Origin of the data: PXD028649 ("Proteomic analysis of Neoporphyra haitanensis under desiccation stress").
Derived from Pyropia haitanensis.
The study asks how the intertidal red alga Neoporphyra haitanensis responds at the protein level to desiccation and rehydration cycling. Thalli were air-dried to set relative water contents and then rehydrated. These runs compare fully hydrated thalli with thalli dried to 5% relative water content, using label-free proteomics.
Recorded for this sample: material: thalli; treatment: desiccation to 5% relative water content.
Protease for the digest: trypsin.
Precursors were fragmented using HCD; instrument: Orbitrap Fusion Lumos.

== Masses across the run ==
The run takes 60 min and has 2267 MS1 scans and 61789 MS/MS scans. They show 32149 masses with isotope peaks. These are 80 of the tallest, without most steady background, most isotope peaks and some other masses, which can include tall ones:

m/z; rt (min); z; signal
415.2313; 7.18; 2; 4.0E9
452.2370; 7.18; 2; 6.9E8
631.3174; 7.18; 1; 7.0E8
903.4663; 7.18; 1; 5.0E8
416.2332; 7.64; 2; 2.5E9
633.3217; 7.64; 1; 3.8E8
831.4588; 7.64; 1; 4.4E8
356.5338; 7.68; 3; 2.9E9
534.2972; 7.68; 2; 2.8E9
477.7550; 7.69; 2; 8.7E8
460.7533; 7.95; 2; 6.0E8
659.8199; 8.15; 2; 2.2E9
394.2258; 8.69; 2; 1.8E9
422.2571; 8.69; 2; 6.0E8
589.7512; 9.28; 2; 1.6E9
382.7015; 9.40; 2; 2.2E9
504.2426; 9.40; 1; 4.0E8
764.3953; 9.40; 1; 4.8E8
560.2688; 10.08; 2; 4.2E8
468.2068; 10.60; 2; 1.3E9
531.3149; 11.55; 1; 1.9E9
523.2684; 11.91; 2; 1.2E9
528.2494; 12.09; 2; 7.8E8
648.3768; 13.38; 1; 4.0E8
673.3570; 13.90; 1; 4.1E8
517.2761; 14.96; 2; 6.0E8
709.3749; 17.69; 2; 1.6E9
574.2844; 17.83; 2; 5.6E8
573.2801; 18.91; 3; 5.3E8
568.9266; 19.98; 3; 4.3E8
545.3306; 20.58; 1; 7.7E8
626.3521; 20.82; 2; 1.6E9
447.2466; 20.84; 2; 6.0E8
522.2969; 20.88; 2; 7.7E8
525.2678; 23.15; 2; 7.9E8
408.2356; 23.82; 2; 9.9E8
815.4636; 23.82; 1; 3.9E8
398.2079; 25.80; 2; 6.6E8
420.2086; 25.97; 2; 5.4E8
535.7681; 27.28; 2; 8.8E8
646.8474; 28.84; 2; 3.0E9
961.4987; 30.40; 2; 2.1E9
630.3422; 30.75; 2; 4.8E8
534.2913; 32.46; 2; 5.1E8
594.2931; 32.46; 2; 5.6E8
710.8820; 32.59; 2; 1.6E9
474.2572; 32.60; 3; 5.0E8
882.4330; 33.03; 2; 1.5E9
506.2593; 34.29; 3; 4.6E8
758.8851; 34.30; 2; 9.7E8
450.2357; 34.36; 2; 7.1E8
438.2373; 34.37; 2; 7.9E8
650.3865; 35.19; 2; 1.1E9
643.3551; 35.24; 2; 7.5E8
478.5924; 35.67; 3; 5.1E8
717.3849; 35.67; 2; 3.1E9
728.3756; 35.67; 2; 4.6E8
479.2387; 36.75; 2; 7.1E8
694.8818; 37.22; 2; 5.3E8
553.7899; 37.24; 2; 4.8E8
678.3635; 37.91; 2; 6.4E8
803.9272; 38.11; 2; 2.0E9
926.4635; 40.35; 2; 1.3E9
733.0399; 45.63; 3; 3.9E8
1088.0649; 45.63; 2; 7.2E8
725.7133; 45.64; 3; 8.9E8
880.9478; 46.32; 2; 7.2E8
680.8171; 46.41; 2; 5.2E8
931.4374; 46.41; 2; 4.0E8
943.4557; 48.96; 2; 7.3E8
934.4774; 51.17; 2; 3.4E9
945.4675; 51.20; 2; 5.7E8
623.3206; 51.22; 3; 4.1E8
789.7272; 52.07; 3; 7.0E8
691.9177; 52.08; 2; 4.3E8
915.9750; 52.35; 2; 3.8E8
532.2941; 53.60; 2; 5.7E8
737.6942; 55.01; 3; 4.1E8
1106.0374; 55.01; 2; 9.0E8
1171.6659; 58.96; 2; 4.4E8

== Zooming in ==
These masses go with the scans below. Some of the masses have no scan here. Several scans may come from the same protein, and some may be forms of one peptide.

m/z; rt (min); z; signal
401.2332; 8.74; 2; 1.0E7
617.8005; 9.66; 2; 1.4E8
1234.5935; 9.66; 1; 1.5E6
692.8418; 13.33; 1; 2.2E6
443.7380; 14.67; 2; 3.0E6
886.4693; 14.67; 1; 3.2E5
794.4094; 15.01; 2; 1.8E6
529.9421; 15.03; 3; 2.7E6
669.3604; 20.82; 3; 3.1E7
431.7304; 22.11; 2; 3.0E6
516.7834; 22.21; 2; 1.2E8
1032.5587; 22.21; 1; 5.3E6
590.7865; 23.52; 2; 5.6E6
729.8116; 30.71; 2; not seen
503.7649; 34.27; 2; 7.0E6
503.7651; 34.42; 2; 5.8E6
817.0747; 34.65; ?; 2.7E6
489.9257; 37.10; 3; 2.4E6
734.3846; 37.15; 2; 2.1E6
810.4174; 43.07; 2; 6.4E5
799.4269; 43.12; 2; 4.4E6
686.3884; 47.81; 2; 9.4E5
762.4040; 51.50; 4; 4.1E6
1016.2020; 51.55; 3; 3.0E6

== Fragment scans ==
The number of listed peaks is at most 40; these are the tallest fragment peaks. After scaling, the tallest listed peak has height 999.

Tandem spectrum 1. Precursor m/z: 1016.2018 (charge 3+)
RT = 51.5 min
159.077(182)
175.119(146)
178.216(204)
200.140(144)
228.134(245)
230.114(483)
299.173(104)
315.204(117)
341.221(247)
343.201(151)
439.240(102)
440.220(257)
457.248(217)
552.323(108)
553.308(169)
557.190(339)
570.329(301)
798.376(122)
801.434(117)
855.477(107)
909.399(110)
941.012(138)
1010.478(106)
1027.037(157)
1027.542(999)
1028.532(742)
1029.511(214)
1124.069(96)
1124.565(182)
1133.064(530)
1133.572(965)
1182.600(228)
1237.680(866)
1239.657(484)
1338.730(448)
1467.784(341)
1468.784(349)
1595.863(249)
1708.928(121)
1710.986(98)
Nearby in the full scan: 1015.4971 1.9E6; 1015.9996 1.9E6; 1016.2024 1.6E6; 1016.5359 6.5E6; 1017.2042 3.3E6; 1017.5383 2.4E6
Candidates:
* SAAINIIVPDGDGDIKETPIPEQFLTHR [high]
Source protein: Uncharacterized protein (I4F81_000051, A0ACC3BIS4, Pyropia yezoensis)
What each peak is:
159.077(182) [b2]
175.119(146) [y1]
178.216(204) [none]
200.140(144) [int IN-CO]
228.134(245) [int IN]
230.114(483) [b3]
299.173(104) [int AIN]
315.204(117) [a4]
341.221(247) [int INI]
343.201(151) [b4]
439.240(102) [b5-H2O]
440.220(257) [b5-NH3]
457.248(217) [b5]
552.323(108) [b6-H2O]
553.308(169) [b6-NH3]
557.190(339) [int PDGDGD]
570.329(301) [b6]
798.376(122) [none]
801.434(117) [y6]
855.477(107) [none]
909.399(110) [none]
941.012(138) [y16++]
1010.478(106) [none]
1027.037(157) [y18++]
1027.542(999) [y8]
1028.532(742) [none]
1029.511(214) [none]
1124.069(96) [y20-H2O++]
1124.565(182) [y20-NH3++]
1133.064(530) [y20++]
1133.572(965) [y20++ isotope]
1182.600(228) [y21++]
1237.680(866) [y10]
1239.657(484) [none]
1338.730(448) [y11]
1467.784(341) [y12]
1468.784(349) [y12 isotope]
1595.863(249) [y13]
1708.928(121) [y14]
1710.986(98) [none]

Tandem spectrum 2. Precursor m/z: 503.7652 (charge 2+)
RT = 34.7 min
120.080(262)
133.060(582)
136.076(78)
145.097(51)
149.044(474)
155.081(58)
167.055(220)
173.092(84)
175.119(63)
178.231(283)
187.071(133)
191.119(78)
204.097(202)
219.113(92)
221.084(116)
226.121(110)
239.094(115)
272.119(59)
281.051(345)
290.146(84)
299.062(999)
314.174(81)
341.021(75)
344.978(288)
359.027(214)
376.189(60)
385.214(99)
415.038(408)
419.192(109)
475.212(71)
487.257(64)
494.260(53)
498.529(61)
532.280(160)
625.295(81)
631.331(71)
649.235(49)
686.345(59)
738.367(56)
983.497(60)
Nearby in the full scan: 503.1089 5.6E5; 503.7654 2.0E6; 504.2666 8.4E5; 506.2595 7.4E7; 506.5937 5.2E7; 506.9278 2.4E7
Candidates:
* FAAELVATAN [high]
Source protein: Uncharacterized protein (I4F81_004202, A0ACC3BV45, Pyropia yezoensis)
What each peak is:
120.080(262) [Imm-F]
133.060(582) [y1]
136.076(78) [none]
145.097(51) [none]
149.044(474) [none]
155.081(58) [none]
167.055(220) [none]
173.092(84) [none]
175.119(63) [none]
178.231(283) [none]
187.071(133) [y2-NH3]
191.119(78) [a2]
204.097(202) [y2]
219.113(92) [b2]
221.084(116) [none]
226.121(110) [none]
239.094(115) [none]
272.119(59) [none]
281.051(345) [none]
290.146(84) [b3]
299.062(999) [none]
314.174(81) [int AEL]
341.021(75) [none]
344.978(288) [none]
359.027(214) [none]
376.189(60) [y4]
385.214(99) [none]
415.038(408) [none]
419.192(109) [b4]
475.212(71) [none]
487.257(64) [none]
494.260(53) [none]
498.529(61) [none]
532.280(160) [b5]
625.295(81) [none]
631.331(71) [none]
649.235(49) [none]
686.345(59) [none]
738.367(56) [none]
983.497(60) [none]

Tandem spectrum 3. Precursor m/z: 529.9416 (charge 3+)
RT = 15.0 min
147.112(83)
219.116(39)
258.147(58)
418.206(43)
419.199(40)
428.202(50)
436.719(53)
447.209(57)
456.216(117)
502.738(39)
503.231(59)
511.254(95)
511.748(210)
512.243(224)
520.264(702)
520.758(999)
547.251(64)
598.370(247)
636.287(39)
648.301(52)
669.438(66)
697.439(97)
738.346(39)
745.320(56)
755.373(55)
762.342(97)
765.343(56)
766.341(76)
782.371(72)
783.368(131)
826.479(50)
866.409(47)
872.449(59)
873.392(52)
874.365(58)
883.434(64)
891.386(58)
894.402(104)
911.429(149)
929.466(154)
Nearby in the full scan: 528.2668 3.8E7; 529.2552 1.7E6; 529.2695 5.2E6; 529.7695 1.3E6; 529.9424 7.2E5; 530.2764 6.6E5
Candidates:
* RLASIGVENTEENR [fairly high]
Source protein: Uncharacterized protein (I4F81_004202, A0ACC3BV45, Pyropia yezoensis)
What each peak is:
147.112(83) [none]
219.116(39) [none]
258.147(58) [none]
418.206(43) [y3]
419.199(40) [none]
428.202(50) [none]
436.719(53) [none]
447.209(57) [none]
456.216(117) [none]
502.738(39) [none]
503.231(59) [none]
511.254(95) [none]
511.748(210) [none]
512.243(224) [none]
520.264(702) [none]
520.758(999) [none]
547.251(64) [y4]
598.370(247) [b6]
636.287(39) [none]
648.301(52) [y5]
669.438(66) [none]
697.439(97) [b7]
738.346(39) [none]
745.320(56) [y6-NH3]
755.373(55) [none]
762.342(97) [y6]
765.343(56) [none]
766.341(76) [none]
782.371(72) [none]
783.368(131) [none]
826.479(50) [b8]
866.409(47) [none]
872.449(59) [none]
873.392(52) [none]
874.365(58) [y7-NH3]
883.434(64) [none]
891.386(58) [y7]
894.402(104) [none]
911.429(149) [none]
929.466(154) [none]

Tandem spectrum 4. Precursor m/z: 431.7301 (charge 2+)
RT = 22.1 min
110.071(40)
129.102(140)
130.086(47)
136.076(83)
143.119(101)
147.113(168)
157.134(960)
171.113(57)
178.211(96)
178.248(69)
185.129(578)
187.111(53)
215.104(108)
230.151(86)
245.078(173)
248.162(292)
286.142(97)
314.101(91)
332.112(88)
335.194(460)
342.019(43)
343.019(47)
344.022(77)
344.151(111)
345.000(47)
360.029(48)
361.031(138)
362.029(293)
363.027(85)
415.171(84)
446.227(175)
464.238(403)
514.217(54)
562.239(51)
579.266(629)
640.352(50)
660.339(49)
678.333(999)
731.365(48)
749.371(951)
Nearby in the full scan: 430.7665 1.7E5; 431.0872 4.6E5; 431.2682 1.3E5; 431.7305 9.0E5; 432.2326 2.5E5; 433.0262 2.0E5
Candidates:
* LAVDESTK [high]
Source protein: Uncharacterized protein (I4F81_004202, A0ACC3BV45, Pyropia yezoensis)
What each peak is:
110.071(40) [none]
129.102(140) [y1-H2O]
130.086(47) [y1-NH3]
136.076(83) [none]
143.119(101) [int AV-CO]
147.113(168) [y1]
157.134(960) [a2]
171.113(57) [int AV]
178.211(96) [none]
178.248(69) [none]
185.129(578) [b2]
187.111(53) [int VD-CO]
215.104(108) [int VD]
230.151(86) [y2-H2O]
245.078(173) [int DE]
248.162(292) [y2]
286.142(97) [int AVD]
314.101(91) [int DES-H2O]
332.112(88) [int DES]
335.194(460) [y3]
342.019(43) [none]
343.019(47) [none]
344.022(77) [none]
344.151(111) [none]
345.000(47) [none]
360.029(48) [none]
361.031(138) [none]
362.029(293) [none]
363.027(85) [none]
415.171(84) [none]
446.227(175) [y4-H2O]
464.238(403) [y4]
514.217(54) [none]
562.239(51) [y5-NH3]
579.266(629) [y5]
640.352(50) [none]
660.339(49) [none]
678.333(999) [y6]
731.365(48) [y7-H2O]
749.371(951) [y7]

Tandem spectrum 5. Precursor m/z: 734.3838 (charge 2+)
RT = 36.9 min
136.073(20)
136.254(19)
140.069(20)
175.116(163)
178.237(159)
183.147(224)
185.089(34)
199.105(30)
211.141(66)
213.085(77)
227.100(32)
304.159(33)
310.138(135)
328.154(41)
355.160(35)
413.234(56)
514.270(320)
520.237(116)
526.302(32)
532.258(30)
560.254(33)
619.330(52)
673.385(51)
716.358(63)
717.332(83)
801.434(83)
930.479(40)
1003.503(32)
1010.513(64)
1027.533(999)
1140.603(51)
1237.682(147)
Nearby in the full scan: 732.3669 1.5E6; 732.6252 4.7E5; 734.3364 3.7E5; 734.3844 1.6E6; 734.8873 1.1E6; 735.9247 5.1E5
Relative to scan 1, this peptide measures about 1578.83 Da lighter. Recurring here: that scan's y1, y6, y8 and y10.
Candidates:
* ETPIPEQFLTHR [high]
Source protein: Uncharacterized protein (I4F81_000051, A0ACC3BIS4, Pyropia yezoensis)
What each peak is:
136.073(20) [none]
136.254(19) [none]
140.069(20) [none]
175.116(163) [y1]
178.237(159) [none]
183.147(224) [none]
185.089(34) [none]
199.105(30) [none]
211.141(66) [none]
213.085(77) [b2-H2O]
227.100(32) [none]
304.159(33) [none]
310.138(135) [b3-H2O]
328.154(41) [b3]
355.160(35) [int PEQ]
413.234(56) [y3]
514.270(320) [y8++]
520.237(116) [none]
526.302(32) [y4]
532.258(30) [none]
560.254(33) [none]
619.330(52) [y10++]
673.385(51) [y5]
716.358(63) [int PEQFLT]
717.332(83) [none]
801.434(83) [y6]
930.479(40) [y7]
1003.503(32) [none]
1010.513(64) [y8-NH3]
1027.533(999) [y8]
1140.603(51) [y9]
1237.682(147) [y10]

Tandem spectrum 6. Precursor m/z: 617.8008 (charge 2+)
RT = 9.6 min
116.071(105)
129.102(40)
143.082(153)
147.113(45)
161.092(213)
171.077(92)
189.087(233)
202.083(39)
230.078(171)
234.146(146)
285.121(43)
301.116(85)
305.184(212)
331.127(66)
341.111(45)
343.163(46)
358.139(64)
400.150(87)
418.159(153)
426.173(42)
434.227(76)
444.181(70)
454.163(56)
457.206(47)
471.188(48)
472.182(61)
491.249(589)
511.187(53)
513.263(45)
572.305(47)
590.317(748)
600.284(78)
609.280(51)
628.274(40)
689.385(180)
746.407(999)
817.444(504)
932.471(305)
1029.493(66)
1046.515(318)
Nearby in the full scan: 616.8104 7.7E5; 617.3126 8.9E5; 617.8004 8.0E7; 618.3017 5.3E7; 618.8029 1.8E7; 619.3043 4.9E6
Candidates:
* STNDAGVVGEASK [high]
Source protein: Uncharacterized protein (I4F81_004202, A0ACC3BV45, Pyropia yezoensis)
What each peak is:
116.071(105) [none]
129.102(40) [y1-H2O]
143.082(153) [none]
147.113(45) [y1]
161.092(213) [a2]
171.077(92) [b2-H2O]
189.087(233) [b2]
202.083(39) [int ND-CO]
230.078(171) [int ND]
234.146(146) [y2]
285.121(43) [b3-H2O]
301.116(85) [int NDA]
305.184(212) [y3]
331.127(66) [int TND]
341.111(45) [none]
343.163(46) [int DAGV]
358.139(64) [int NDAG]
400.150(87) [b4-H2O]
418.159(153) [b4]
426.173(42) [none]
434.227(76) [y4]
444.181(70) [none]
454.163(56) [none]
457.206(47) [none]
471.188(48) [b5-H2O]
472.182(61) [none]
491.249(589) [y5]
511.187(53) [none]
513.263(45) [none]
572.305(47) [y6-H2O]
590.317(748) [y6]
600.284(78) [none]
609.280(51) [none]
628.274(40) [none]
689.385(180) [y7]
746.407(999) [y8]
817.444(504) [y9]
932.471(305) [y10]
1029.493(66) [y11-NH3]
1046.515(318) [y11]

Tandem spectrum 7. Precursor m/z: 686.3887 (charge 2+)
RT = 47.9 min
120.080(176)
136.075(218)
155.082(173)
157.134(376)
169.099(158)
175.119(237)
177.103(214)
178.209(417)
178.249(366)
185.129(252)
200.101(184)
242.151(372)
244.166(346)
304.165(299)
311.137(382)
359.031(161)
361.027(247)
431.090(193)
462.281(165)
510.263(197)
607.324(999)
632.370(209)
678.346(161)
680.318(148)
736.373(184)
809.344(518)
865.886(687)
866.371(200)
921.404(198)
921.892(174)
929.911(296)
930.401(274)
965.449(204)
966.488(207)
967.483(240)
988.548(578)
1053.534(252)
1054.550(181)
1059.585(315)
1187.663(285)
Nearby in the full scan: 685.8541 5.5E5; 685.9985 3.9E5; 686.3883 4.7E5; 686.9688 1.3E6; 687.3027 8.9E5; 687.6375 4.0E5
Candidates:
* ALGAAGGLEGIAMIK [fairly high]
Source protein: Uncharacterized protein (I4F81_010688, A0ACC3CE19, Pyropia yezoensis)
What each peak is:
120.080(176) [none]
136.075(218) [none]
155.082(173) [none]
157.134(376) [a2]
169.099(158) [none]
175.119(237) [none]
177.103(214) [none]
178.209(417) [none]
178.249(366) [none]
185.129(252) [b2]
200.101(184) [none]
242.151(372) [b3]
244.166(346) [none]
304.165(299) [none]
311.137(382) [none]
359.031(161) [none]
361.027(247) [none]
431.090(193) [none]
462.281(165) [y4]
510.263(197) [none]
607.324(999) [none]
632.370(209) [y6]
678.346(161) [none]
680.318(148) [none]
736.373(184) [none]
809.344(518) [none]
865.886(687) [none]
866.371(200) [none]
921.404(198) [none]
921.892(174) [none]
929.911(296) [none]
930.401(274) [none]
965.449(204) [none]
966.488(207) [none]
967.483(240) [none]
988.548(578) [y10]
1053.534(252) [none]
1054.550(181) [none]
1059.585(315) [y11]
1187.663(285) [y13]

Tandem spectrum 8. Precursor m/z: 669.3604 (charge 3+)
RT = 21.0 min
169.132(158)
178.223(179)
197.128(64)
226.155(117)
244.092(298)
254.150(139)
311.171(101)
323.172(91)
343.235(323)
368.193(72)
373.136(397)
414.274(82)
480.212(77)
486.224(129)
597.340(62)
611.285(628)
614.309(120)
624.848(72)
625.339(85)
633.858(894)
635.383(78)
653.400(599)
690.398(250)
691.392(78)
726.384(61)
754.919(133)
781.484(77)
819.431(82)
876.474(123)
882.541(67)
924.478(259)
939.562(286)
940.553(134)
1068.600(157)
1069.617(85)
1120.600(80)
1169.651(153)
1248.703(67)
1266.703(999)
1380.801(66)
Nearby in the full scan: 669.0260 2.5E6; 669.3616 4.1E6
Candidates:
* GPVNDELPTEATKPAAAPVK as its M+1 isotope [fairly high]
Source protein: Uncharacterized protein (I4F81_000051, A0ACC3BIS4, Pyropia yezoensis)
What each peak is:
169.132(158) [none]
178.223(179) [none]
197.128(64) [none]
226.155(117) [a3]
244.092(298) [none]
254.150(139) [b3]
311.171(101) [int PVN]
323.172(91) [none]
343.235(323) [y3]
368.193(72) [b4]
373.136(397) [none]
414.274(82) [y4]
480.212(77) [none]
486.224(129) [none]
597.340(62) [none]
611.285(628) [none]
614.309(120) [none]
624.848(72) [none]
625.339(85) [none]
633.858(894) [none]
635.383(78) [none]
653.400(599) [y7]
690.398(250) [none]
691.392(78) [none]
726.384(61) [none]
754.919(133) [none]
781.484(77) [y8]
819.431(82) [y16++]
876.474(123) [y17++]
882.541(67) [y9]
924.478(259) [none]
939.562(286) [none]
940.553(134) [none]
1068.600(157) [none]
1069.617(85) [none]
1120.600(80) [none]
1169.651(153) [none]
1248.703(67) [none]
1266.703(999) [none]
1380.801(66) [none]

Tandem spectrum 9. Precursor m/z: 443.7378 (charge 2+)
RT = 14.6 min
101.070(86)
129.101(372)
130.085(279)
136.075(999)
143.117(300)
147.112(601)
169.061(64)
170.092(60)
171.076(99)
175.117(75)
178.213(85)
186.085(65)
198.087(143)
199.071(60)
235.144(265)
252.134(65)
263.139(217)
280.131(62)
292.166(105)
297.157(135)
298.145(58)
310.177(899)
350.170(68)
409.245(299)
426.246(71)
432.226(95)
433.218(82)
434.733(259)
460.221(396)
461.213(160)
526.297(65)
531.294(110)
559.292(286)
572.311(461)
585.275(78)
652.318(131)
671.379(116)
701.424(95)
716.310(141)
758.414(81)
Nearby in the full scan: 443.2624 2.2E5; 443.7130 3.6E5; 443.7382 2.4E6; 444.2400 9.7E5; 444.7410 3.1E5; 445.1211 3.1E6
Candidates:
* QSVYVYK [high]
Source protein: Uncharacterized protein (I4F81_000051, A0ACC3BIS4, Pyropia yezoensis)
What each peak is:
101.070(86) [a1]
129.101(372) [y1-H2O]
130.085(279) [y1-NH3]
136.075(999) [Imm-Y]
143.117(300) [none]
147.112(601) [y1]
169.061(64) [none]
170.092(60) [none]
171.076(99) [none]
175.117(75) [none]
178.213(85) [none]
186.085(65) [none]
198.087(143) [b2-H2O]
199.071(60) [b2-NH3]
235.144(265) [int VY-CO]
252.134(65) [none]
263.139(217) [int VY]
280.131(62) [none]
292.166(105) [y2-H2O]
297.157(135) [b3-H2O]
298.145(58) [b3-NH3]
310.177(899) [y2]
350.170(68) [int SVY]
409.245(299) [y3]
426.246(71) [none]
432.226(95) [none]
433.218(82) [none]
434.733(259) [parent-H2O++]
460.221(396) [b4-H2O]
461.213(160) [none]
526.297(65) [none]
531.294(110) [none]
559.292(286) [b5-H2O]
572.311(461) [y4]
585.275(78) [none]
652.318(131) [none]
671.379(116) [y5]
701.424(95) [none]
716.310(141) [none]
758.414(81) [y6]

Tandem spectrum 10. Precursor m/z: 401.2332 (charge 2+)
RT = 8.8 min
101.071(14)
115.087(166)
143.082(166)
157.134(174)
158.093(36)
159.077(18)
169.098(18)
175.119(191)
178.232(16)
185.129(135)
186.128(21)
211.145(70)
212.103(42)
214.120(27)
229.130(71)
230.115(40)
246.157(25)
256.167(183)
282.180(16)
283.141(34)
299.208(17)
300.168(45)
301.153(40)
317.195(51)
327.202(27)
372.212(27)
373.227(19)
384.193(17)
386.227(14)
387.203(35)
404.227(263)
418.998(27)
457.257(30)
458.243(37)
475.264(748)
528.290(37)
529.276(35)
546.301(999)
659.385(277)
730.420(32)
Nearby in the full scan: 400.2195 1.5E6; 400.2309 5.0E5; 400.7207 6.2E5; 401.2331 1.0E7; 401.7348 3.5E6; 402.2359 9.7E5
Candidates:
* AALAASAAR [high]
Source protein: Uncharacterized protein (I4F81_000537, A0ACC3BJZ8, Pyropia yezoensis)
What each peak is:
101.071(14) [none]
115.087(166) [a2]
143.082(166) [b2]
157.134(174) [int AL-CO]
158.093(36) [y1-NH3]
159.077(18) [int AS]
169.098(18) [none]
175.119(191) [y1]
178.232(16) [none]
185.129(135) [int AL]
186.128(21) [none]
211.145(70) [none]
212.103(42) [int AAS-H2O]
214.120(27) [none]
229.130(71) [y2-NH3]
230.115(40) [int AAS]
246.157(25) [y2]
256.167(183) [b3]
282.180(16) [none]
283.141(34) [none]
299.208(17) [a4]
300.168(45) [y3-NH3]
301.153(40) [int AASA]
317.195(51) [y3]
327.202(27) [b4]
372.212(27) [none]
373.227(19) [none]
384.193(17) [none]
386.227(14) [none]
387.203(35) [y4-NH3]
404.227(263) [y4]
418.998(27) [none]
457.257(30) [y5-H2O]
458.243(37) [none]
475.264(748) [y5]
528.290(37) [y6-H2O]
529.276(35) [y6-NH3]
546.301(999) [y6]
659.385(277) [y7]
730.420(32) [y8]

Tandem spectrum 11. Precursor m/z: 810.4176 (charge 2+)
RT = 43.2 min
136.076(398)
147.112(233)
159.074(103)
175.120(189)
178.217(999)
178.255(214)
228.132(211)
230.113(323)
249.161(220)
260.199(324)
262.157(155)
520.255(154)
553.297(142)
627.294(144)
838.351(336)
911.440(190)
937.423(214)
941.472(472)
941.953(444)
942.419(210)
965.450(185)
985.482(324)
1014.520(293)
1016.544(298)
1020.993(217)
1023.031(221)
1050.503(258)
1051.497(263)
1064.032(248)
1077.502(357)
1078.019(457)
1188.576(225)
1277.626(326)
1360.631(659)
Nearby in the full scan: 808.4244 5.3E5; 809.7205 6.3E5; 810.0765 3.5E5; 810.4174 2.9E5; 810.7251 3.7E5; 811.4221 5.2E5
Candidates:
* SAAINIIVPDGDGDIK with a sodium ion in place of a proton (+21.982 Da) (unlocalised) [fairly high]
Source protein: Uncharacterized protein (I4F81_000051, A0ACC3BIS4, Pyropia yezoensis)
What each peak is:
136.076(398) [none]
147.112(233) [y1]
159.074(103) [b2]
175.120(189) [none]
178.217(999) [none]
178.255(214) [none]
228.132(211) [none]
230.113(323) [b3]
249.161(220) [none]
260.199(324) [y2]
262.157(155) [none]
520.255(154) [none]
553.297(142) [b6-NH3]
627.294(144) [none]
838.351(336) [y8]
911.440(190) [none]
937.423(214) [y9]
941.472(472) [none]
941.953(444) [none]
942.419(210) [none]
965.450(185) [none]
985.482(324) [none]
1014.520(293) [none]
1016.544(298) [b10]
1020.993(217) [none]
1023.031(221) [none]
1050.503(258) [y10]
1051.497(263) [none]
1064.032(248) [none]
1077.502(357) [none]
1078.019(457) [none]
1188.576(225) [b12]
1277.626(326) [y12]
1360.631(659) [b14]

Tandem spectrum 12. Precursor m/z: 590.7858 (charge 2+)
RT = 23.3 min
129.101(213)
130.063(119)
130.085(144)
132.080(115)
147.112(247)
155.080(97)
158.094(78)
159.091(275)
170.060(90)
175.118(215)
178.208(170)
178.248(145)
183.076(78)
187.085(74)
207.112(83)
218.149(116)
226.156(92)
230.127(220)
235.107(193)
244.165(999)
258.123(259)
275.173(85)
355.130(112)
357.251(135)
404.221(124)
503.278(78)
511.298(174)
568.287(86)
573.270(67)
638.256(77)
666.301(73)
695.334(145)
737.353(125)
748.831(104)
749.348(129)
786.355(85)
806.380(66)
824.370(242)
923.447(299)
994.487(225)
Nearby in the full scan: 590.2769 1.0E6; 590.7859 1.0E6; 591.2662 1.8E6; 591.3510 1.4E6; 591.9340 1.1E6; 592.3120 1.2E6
Candidates:
* WAVEYQEGAK [high]
Source protein: Uncharacterized protein (I4F81_000051, A0ACC3BIS4, Pyropia yezoensis)
What each peak is:
129.101(213) [y1-H2O]
130.063(119) [none]
130.085(144) [y1-NH3]
132.080(115) [none]
147.112(247) [y1]
155.080(97) [none]
158.094(78) [none]
159.091(275) [Imm-W]
170.060(90) [none]
175.118(215) [none]
178.208(170) [none]
178.248(145) [none]
183.076(78) [none]
187.085(74) [none]
207.112(83) [none]
218.149(116) [y2]
226.156(92) [none]
230.127(220) [a2]
235.107(193) [none]
244.165(999) [none]
258.123(259) [b2]
275.173(85) [y3]
355.130(112) [none]
357.251(135) [none]
404.221(124) [y4]
503.278(78) [none]
511.298(174) [none]
568.287(86) [none]
573.270(67) [none]
638.256(77) [none]
666.301(73) [none]
695.334(145) [y6]
737.353(125) [none]
748.831(104) [none]
749.348(129) [none]
786.355(85) [none]
806.380(66) [y7-H2O]
824.370(242) [y7]
923.447(299) [y8]
994.487(225) [y9]

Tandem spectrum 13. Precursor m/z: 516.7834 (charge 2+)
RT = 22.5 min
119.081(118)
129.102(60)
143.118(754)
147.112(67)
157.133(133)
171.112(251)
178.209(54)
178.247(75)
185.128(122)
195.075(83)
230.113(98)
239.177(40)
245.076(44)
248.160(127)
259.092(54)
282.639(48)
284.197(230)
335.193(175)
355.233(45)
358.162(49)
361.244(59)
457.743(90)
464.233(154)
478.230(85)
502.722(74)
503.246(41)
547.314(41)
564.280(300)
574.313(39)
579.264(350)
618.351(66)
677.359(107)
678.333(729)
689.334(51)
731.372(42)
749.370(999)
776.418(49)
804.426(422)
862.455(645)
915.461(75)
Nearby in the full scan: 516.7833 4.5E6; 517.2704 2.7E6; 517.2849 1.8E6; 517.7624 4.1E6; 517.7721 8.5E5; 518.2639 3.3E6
Against scan 4, the neutral mass is about 170.11 Da heavier. The peaks in common include scan 4's y1, y2, y3, y4, y5, y6 and y7. Moved by the same mass: that scan's b2 to 355.233 (b4 here).
Candidates:
* GILAVDESTK [high]
Source protein: Uncharacterized protein (I4F81_004202, A0ACC3BV45, Pyropia yezoensis)
What each peak is:
119.081(118) [none]
129.102(60) [y1-H2O]
143.118(754) [a2]
147.112(67) [y1]
157.133(133) [int LA-CO]
171.112(251) [b2]
178.209(54) [none]
178.247(75) [none]
185.128(122) [int LA]
195.075(83) [none]
230.113(98) [none]
239.177(40) [none]
245.076(44) [int DE]
248.160(127) [y2]
259.092(54) [none]
282.639(48) [none]
284.197(230) [b3]
335.193(175) [y3]
355.233(45) [b4]
358.162(49) [none]
361.244(59) [none]
457.743(90) [none]
464.233(154) [y4]
478.230(85) [none]
502.722(74) [none]
503.246(41) [none]
547.314(41) [none]
564.280(300) [none]
574.313(39) [none]
579.264(350) [y5]
618.351(66) [none]
677.359(107) [none]
678.333(729) [y6]
689.334(51) [none]
731.372(42) [none]
749.370(999) [y7]
776.418(49) [none]
804.426(422) [none]
862.455(645) [y8]
915.461(75) [none]

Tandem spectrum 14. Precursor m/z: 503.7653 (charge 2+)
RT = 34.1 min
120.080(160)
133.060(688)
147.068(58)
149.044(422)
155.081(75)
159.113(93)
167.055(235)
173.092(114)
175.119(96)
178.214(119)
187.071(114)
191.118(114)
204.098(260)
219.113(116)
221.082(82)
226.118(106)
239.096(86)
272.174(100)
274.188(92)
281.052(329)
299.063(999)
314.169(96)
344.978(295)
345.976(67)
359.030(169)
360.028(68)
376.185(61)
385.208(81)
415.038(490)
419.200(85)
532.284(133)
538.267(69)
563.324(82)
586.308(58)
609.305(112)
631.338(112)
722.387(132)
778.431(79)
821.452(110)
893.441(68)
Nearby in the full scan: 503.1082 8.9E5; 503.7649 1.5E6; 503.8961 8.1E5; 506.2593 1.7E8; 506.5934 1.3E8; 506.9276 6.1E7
Same precursor as scan 2. Shared peaks include scan 2's b2, b4, b5, y1, y2 and y4.
Candidates:
* FAAELVATAN [high]
Source protein: Uncharacterized protein (I4F81_004202, A0ACC3BV45, Pyropia yezoensis)
What each peak is:
120.080(160) [Imm-F]
133.060(688) [y1]
147.068(58) [none]
149.044(422) [none]
155.081(75) [none]
159.113(93) [none]
167.055(235) [none]
173.092(114) [none]
175.119(96) [none]
178.214(119) [none]
187.071(114) [y2-NH3]
191.118(114) [a2]
204.098(260) [y2]
219.113(116) [b2]
221.082(82) [none]
226.118(106) [none]
239.096(86) [none]
272.174(100) [none]
274.188(92) [none]
281.052(329) [none]
299.063(999) [none]
314.169(96) [int AEL]
344.978(295) [none]
345.976(67) [none]
359.030(169) [none]
360.028(68) [none]
376.185(61) [y4]
385.208(81) [int AAEL]
415.038(490) [none]
419.200(85) [b4]
532.284(133) [b5]
538.267(69) [none]
563.324(82) [none]
586.308(58) [none]
609.305(112) [none]
631.338(112) [b6]
722.387(132) [none]
778.431(79) [none]
821.452(110) [none]
893.441(68) [none]

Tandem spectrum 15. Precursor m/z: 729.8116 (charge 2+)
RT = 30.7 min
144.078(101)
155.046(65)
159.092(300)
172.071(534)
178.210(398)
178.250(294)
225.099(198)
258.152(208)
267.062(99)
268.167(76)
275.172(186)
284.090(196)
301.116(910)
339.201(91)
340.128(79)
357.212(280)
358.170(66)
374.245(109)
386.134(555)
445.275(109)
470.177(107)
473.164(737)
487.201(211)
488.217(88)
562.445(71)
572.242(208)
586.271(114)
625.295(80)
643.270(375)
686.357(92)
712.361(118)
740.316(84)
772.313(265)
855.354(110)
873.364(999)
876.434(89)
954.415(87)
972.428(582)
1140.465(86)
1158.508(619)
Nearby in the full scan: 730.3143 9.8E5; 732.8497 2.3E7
Candidates:
* NGEWVTEAVSHDD [high]
Source protein: Uncharacterized protein (I4F81_000051, A0ACC3BIS4, Pyropia yezoensis)
What each peak is:
144.078(101) [a2]
155.046(65) [b2-NH3]
159.092(300) [Imm-W]
172.071(534) [b2]
178.210(398) [none]
178.250(294) [none]
225.099(198) [int SH]
258.152(208) [none]
267.062(99) [none]
268.167(76) [none]
275.172(186) [none]
284.090(196) [b3-NH3]
301.116(910) [b3]
339.201(91) [none]
340.128(79) [int SHD]
357.212(280) [none]
358.170(66) [none]
374.245(109) [none]
386.134(555) [y3]
445.275(109) [none]
470.177(107) [none]
473.164(737) [y4]
487.201(211) [b4]
488.217(88) [none]
562.445(71) [none]
572.242(208) [y5]
586.271(114) [b5]
625.295(80) [none]
643.270(375) [y6]
686.357(92) [none]
712.361(118) [none]
740.316(84) [none]
772.313(265) [y7]
855.354(110) [y8-H2O]
873.364(999) [y8]
876.434(89) [none]
954.415(87) [y9-H2O]
972.428(582) [y9]
1140.465(86) [none]
1158.508(619) [y10]

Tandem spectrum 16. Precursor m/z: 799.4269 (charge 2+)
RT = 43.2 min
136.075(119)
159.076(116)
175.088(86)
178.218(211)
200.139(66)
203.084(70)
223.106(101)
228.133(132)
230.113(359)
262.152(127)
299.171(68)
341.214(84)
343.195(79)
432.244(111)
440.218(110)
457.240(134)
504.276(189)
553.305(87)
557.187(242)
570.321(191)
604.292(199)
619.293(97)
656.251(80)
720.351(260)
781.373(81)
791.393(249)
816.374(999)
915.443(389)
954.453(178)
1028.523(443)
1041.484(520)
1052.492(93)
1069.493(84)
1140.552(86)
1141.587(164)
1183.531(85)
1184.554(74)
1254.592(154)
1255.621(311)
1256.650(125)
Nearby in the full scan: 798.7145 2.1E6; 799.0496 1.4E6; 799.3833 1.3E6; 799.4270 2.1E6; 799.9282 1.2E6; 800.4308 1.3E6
Against scan 11, the neutral mass is about 21.98 Da lighter. The peaks in common include scan 11's b2 and b3. Moved by the same mass: that scan's y8 to 816.374, y9 to 915.443, y10 to 1028.523.
Candidates:
* SAAINIIVPDGDGDIK [high]
Source protein: Uncharacterized protein (I4F81_000051, A0ACC3BIS4, Pyropia yezoensis)
What each peak is:
136.075(119) [none]
159.076(116) [b2]
175.088(86) [none]
178.218(211) [none]
200.139(66) [int IN-CO]
203.084(70) [none]
223.106(101) [none]
228.133(132) [int IN]
230.113(359) [b3]
262.152(127) [none]
299.171(68) [int AIN]
341.214(84) [none]
343.195(79) [b4]
432.244(111) [y4]
440.218(110) [b5-NH3]
457.240(134) [b5]
504.276(189) [none]
553.305(87) [none]
557.187(242) [none]
570.321(191) [b6]
604.292(199) [y6]
619.293(97) [none]
656.251(80) [none]
720.351(260) [none]
781.373(81) [none]
791.393(249) [none]
816.374(999) [y8]
915.443(389) [y9]
954.453(178) [none]
1028.523(443) [y10]
1041.484(520) [none]
1052.492(93) [none]
1069.493(84) [none]
1140.552(86) [none]
1141.587(164) [none]
1183.531(85) [none]
1184.554(74) [none]
1254.592(154) [none]
1255.621(311) [none]
1256.650(125) [none]

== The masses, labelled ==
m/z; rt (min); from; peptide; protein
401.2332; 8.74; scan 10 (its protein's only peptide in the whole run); AALAASAAR; Uncharacterized protein (A0ACC3BJZ8) (rests on one peptide)
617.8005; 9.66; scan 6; STNDAGVVGEASK; Uncharacterized protein (A0ACC3BV45)
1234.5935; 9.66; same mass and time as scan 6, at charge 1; STNDAGVVGEASK; Uncharacterized protein (A0ACC3BV45)
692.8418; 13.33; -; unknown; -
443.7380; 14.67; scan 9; QSVYVYK; Uncharacterized protein (A0ACC3BIS4)
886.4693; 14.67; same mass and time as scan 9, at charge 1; QSVYVYK; Uncharacterized protein (A0ACC3BIS4)
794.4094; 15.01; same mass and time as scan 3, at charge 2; RLASIGVENTEENR; Uncharacterized protein (A0ACC3BV45)
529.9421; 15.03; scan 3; RLASIGVENTEENR; Uncharacterized protein (A0ACC3BV45)
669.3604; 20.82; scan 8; GPVNDELPTEATKPAAAPVK as its M+1 isotope; Uncharacterized protein (A0ACC3BIS4)
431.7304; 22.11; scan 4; LAVDESTK; Uncharacterized protein (A0ACC3BV45)
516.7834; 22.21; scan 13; GILAVDESTK; Uncharacterized protein (A0ACC3BV45)
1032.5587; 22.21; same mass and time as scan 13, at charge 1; GILAVDESTK; Uncharacterized protein (A0ACC3BV45)
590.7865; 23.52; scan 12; WAVEYQEGAK; Uncharacterized protein (A0ACC3BIS4)
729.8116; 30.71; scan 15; NGEWVTEAVSHDD; Uncharacterized protein (A0ACC3BIS4)
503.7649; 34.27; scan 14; FAAELVATAN; Uncharacterized protein (A0ACC3BV45)
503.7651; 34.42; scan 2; FAAELVATAN; Uncharacterized protein (A0ACC3BV45)
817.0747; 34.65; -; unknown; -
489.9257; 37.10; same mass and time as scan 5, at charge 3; ETPIPEQFLTHR; Uncharacterized protein (A0ACC3BIS4)
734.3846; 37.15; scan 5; ETPIPEQFLTHR; Uncharacterized protein (A0ACC3BIS4)
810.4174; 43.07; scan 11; SAAINIIVPDGDGDIK, carrying a sodium ion in place of a proton (+21.982 Da) at an undetermined site; Uncharacterized protein (A0ACC3BIS4)
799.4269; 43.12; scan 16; SAAINIIVPDGDGDIK; Uncharacterized protein (A0ACC3BIS4)
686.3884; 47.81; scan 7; ALGAAGGLEGIAMIK; Uncharacterized protein (A0ACC3CE19)
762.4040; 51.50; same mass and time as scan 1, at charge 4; SAAINIIVPDGDGDIKETPIPEQFLTHR; Uncharacterized protein (A0ACC3BIS4)
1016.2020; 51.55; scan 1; SAAINIIVPDGDGDIKETPIPEQFLTHR; Uncharacterized protein (A0ACC3BIS4)

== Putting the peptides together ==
- Scans 1, 5, 8, 9, 11, 12, 15 and 16: 7 peptides of Uncharacterized protein (I4F81_000051, A0ACC3BIS4, Pyropia yezoensis). These scans cover residues 57-76, 98-107, 118-124, 204-231 and 233-245 of its 245 residues.
- Scans 2, 3, 4, 6, 13 and 14: 5 peptides of Uncharacterized protein (I4F81_004202, A0ACC3BV45, Pyropia yezoensis). These scans cover residues 49-71, 79-88 and 93-106 of its 413 residues.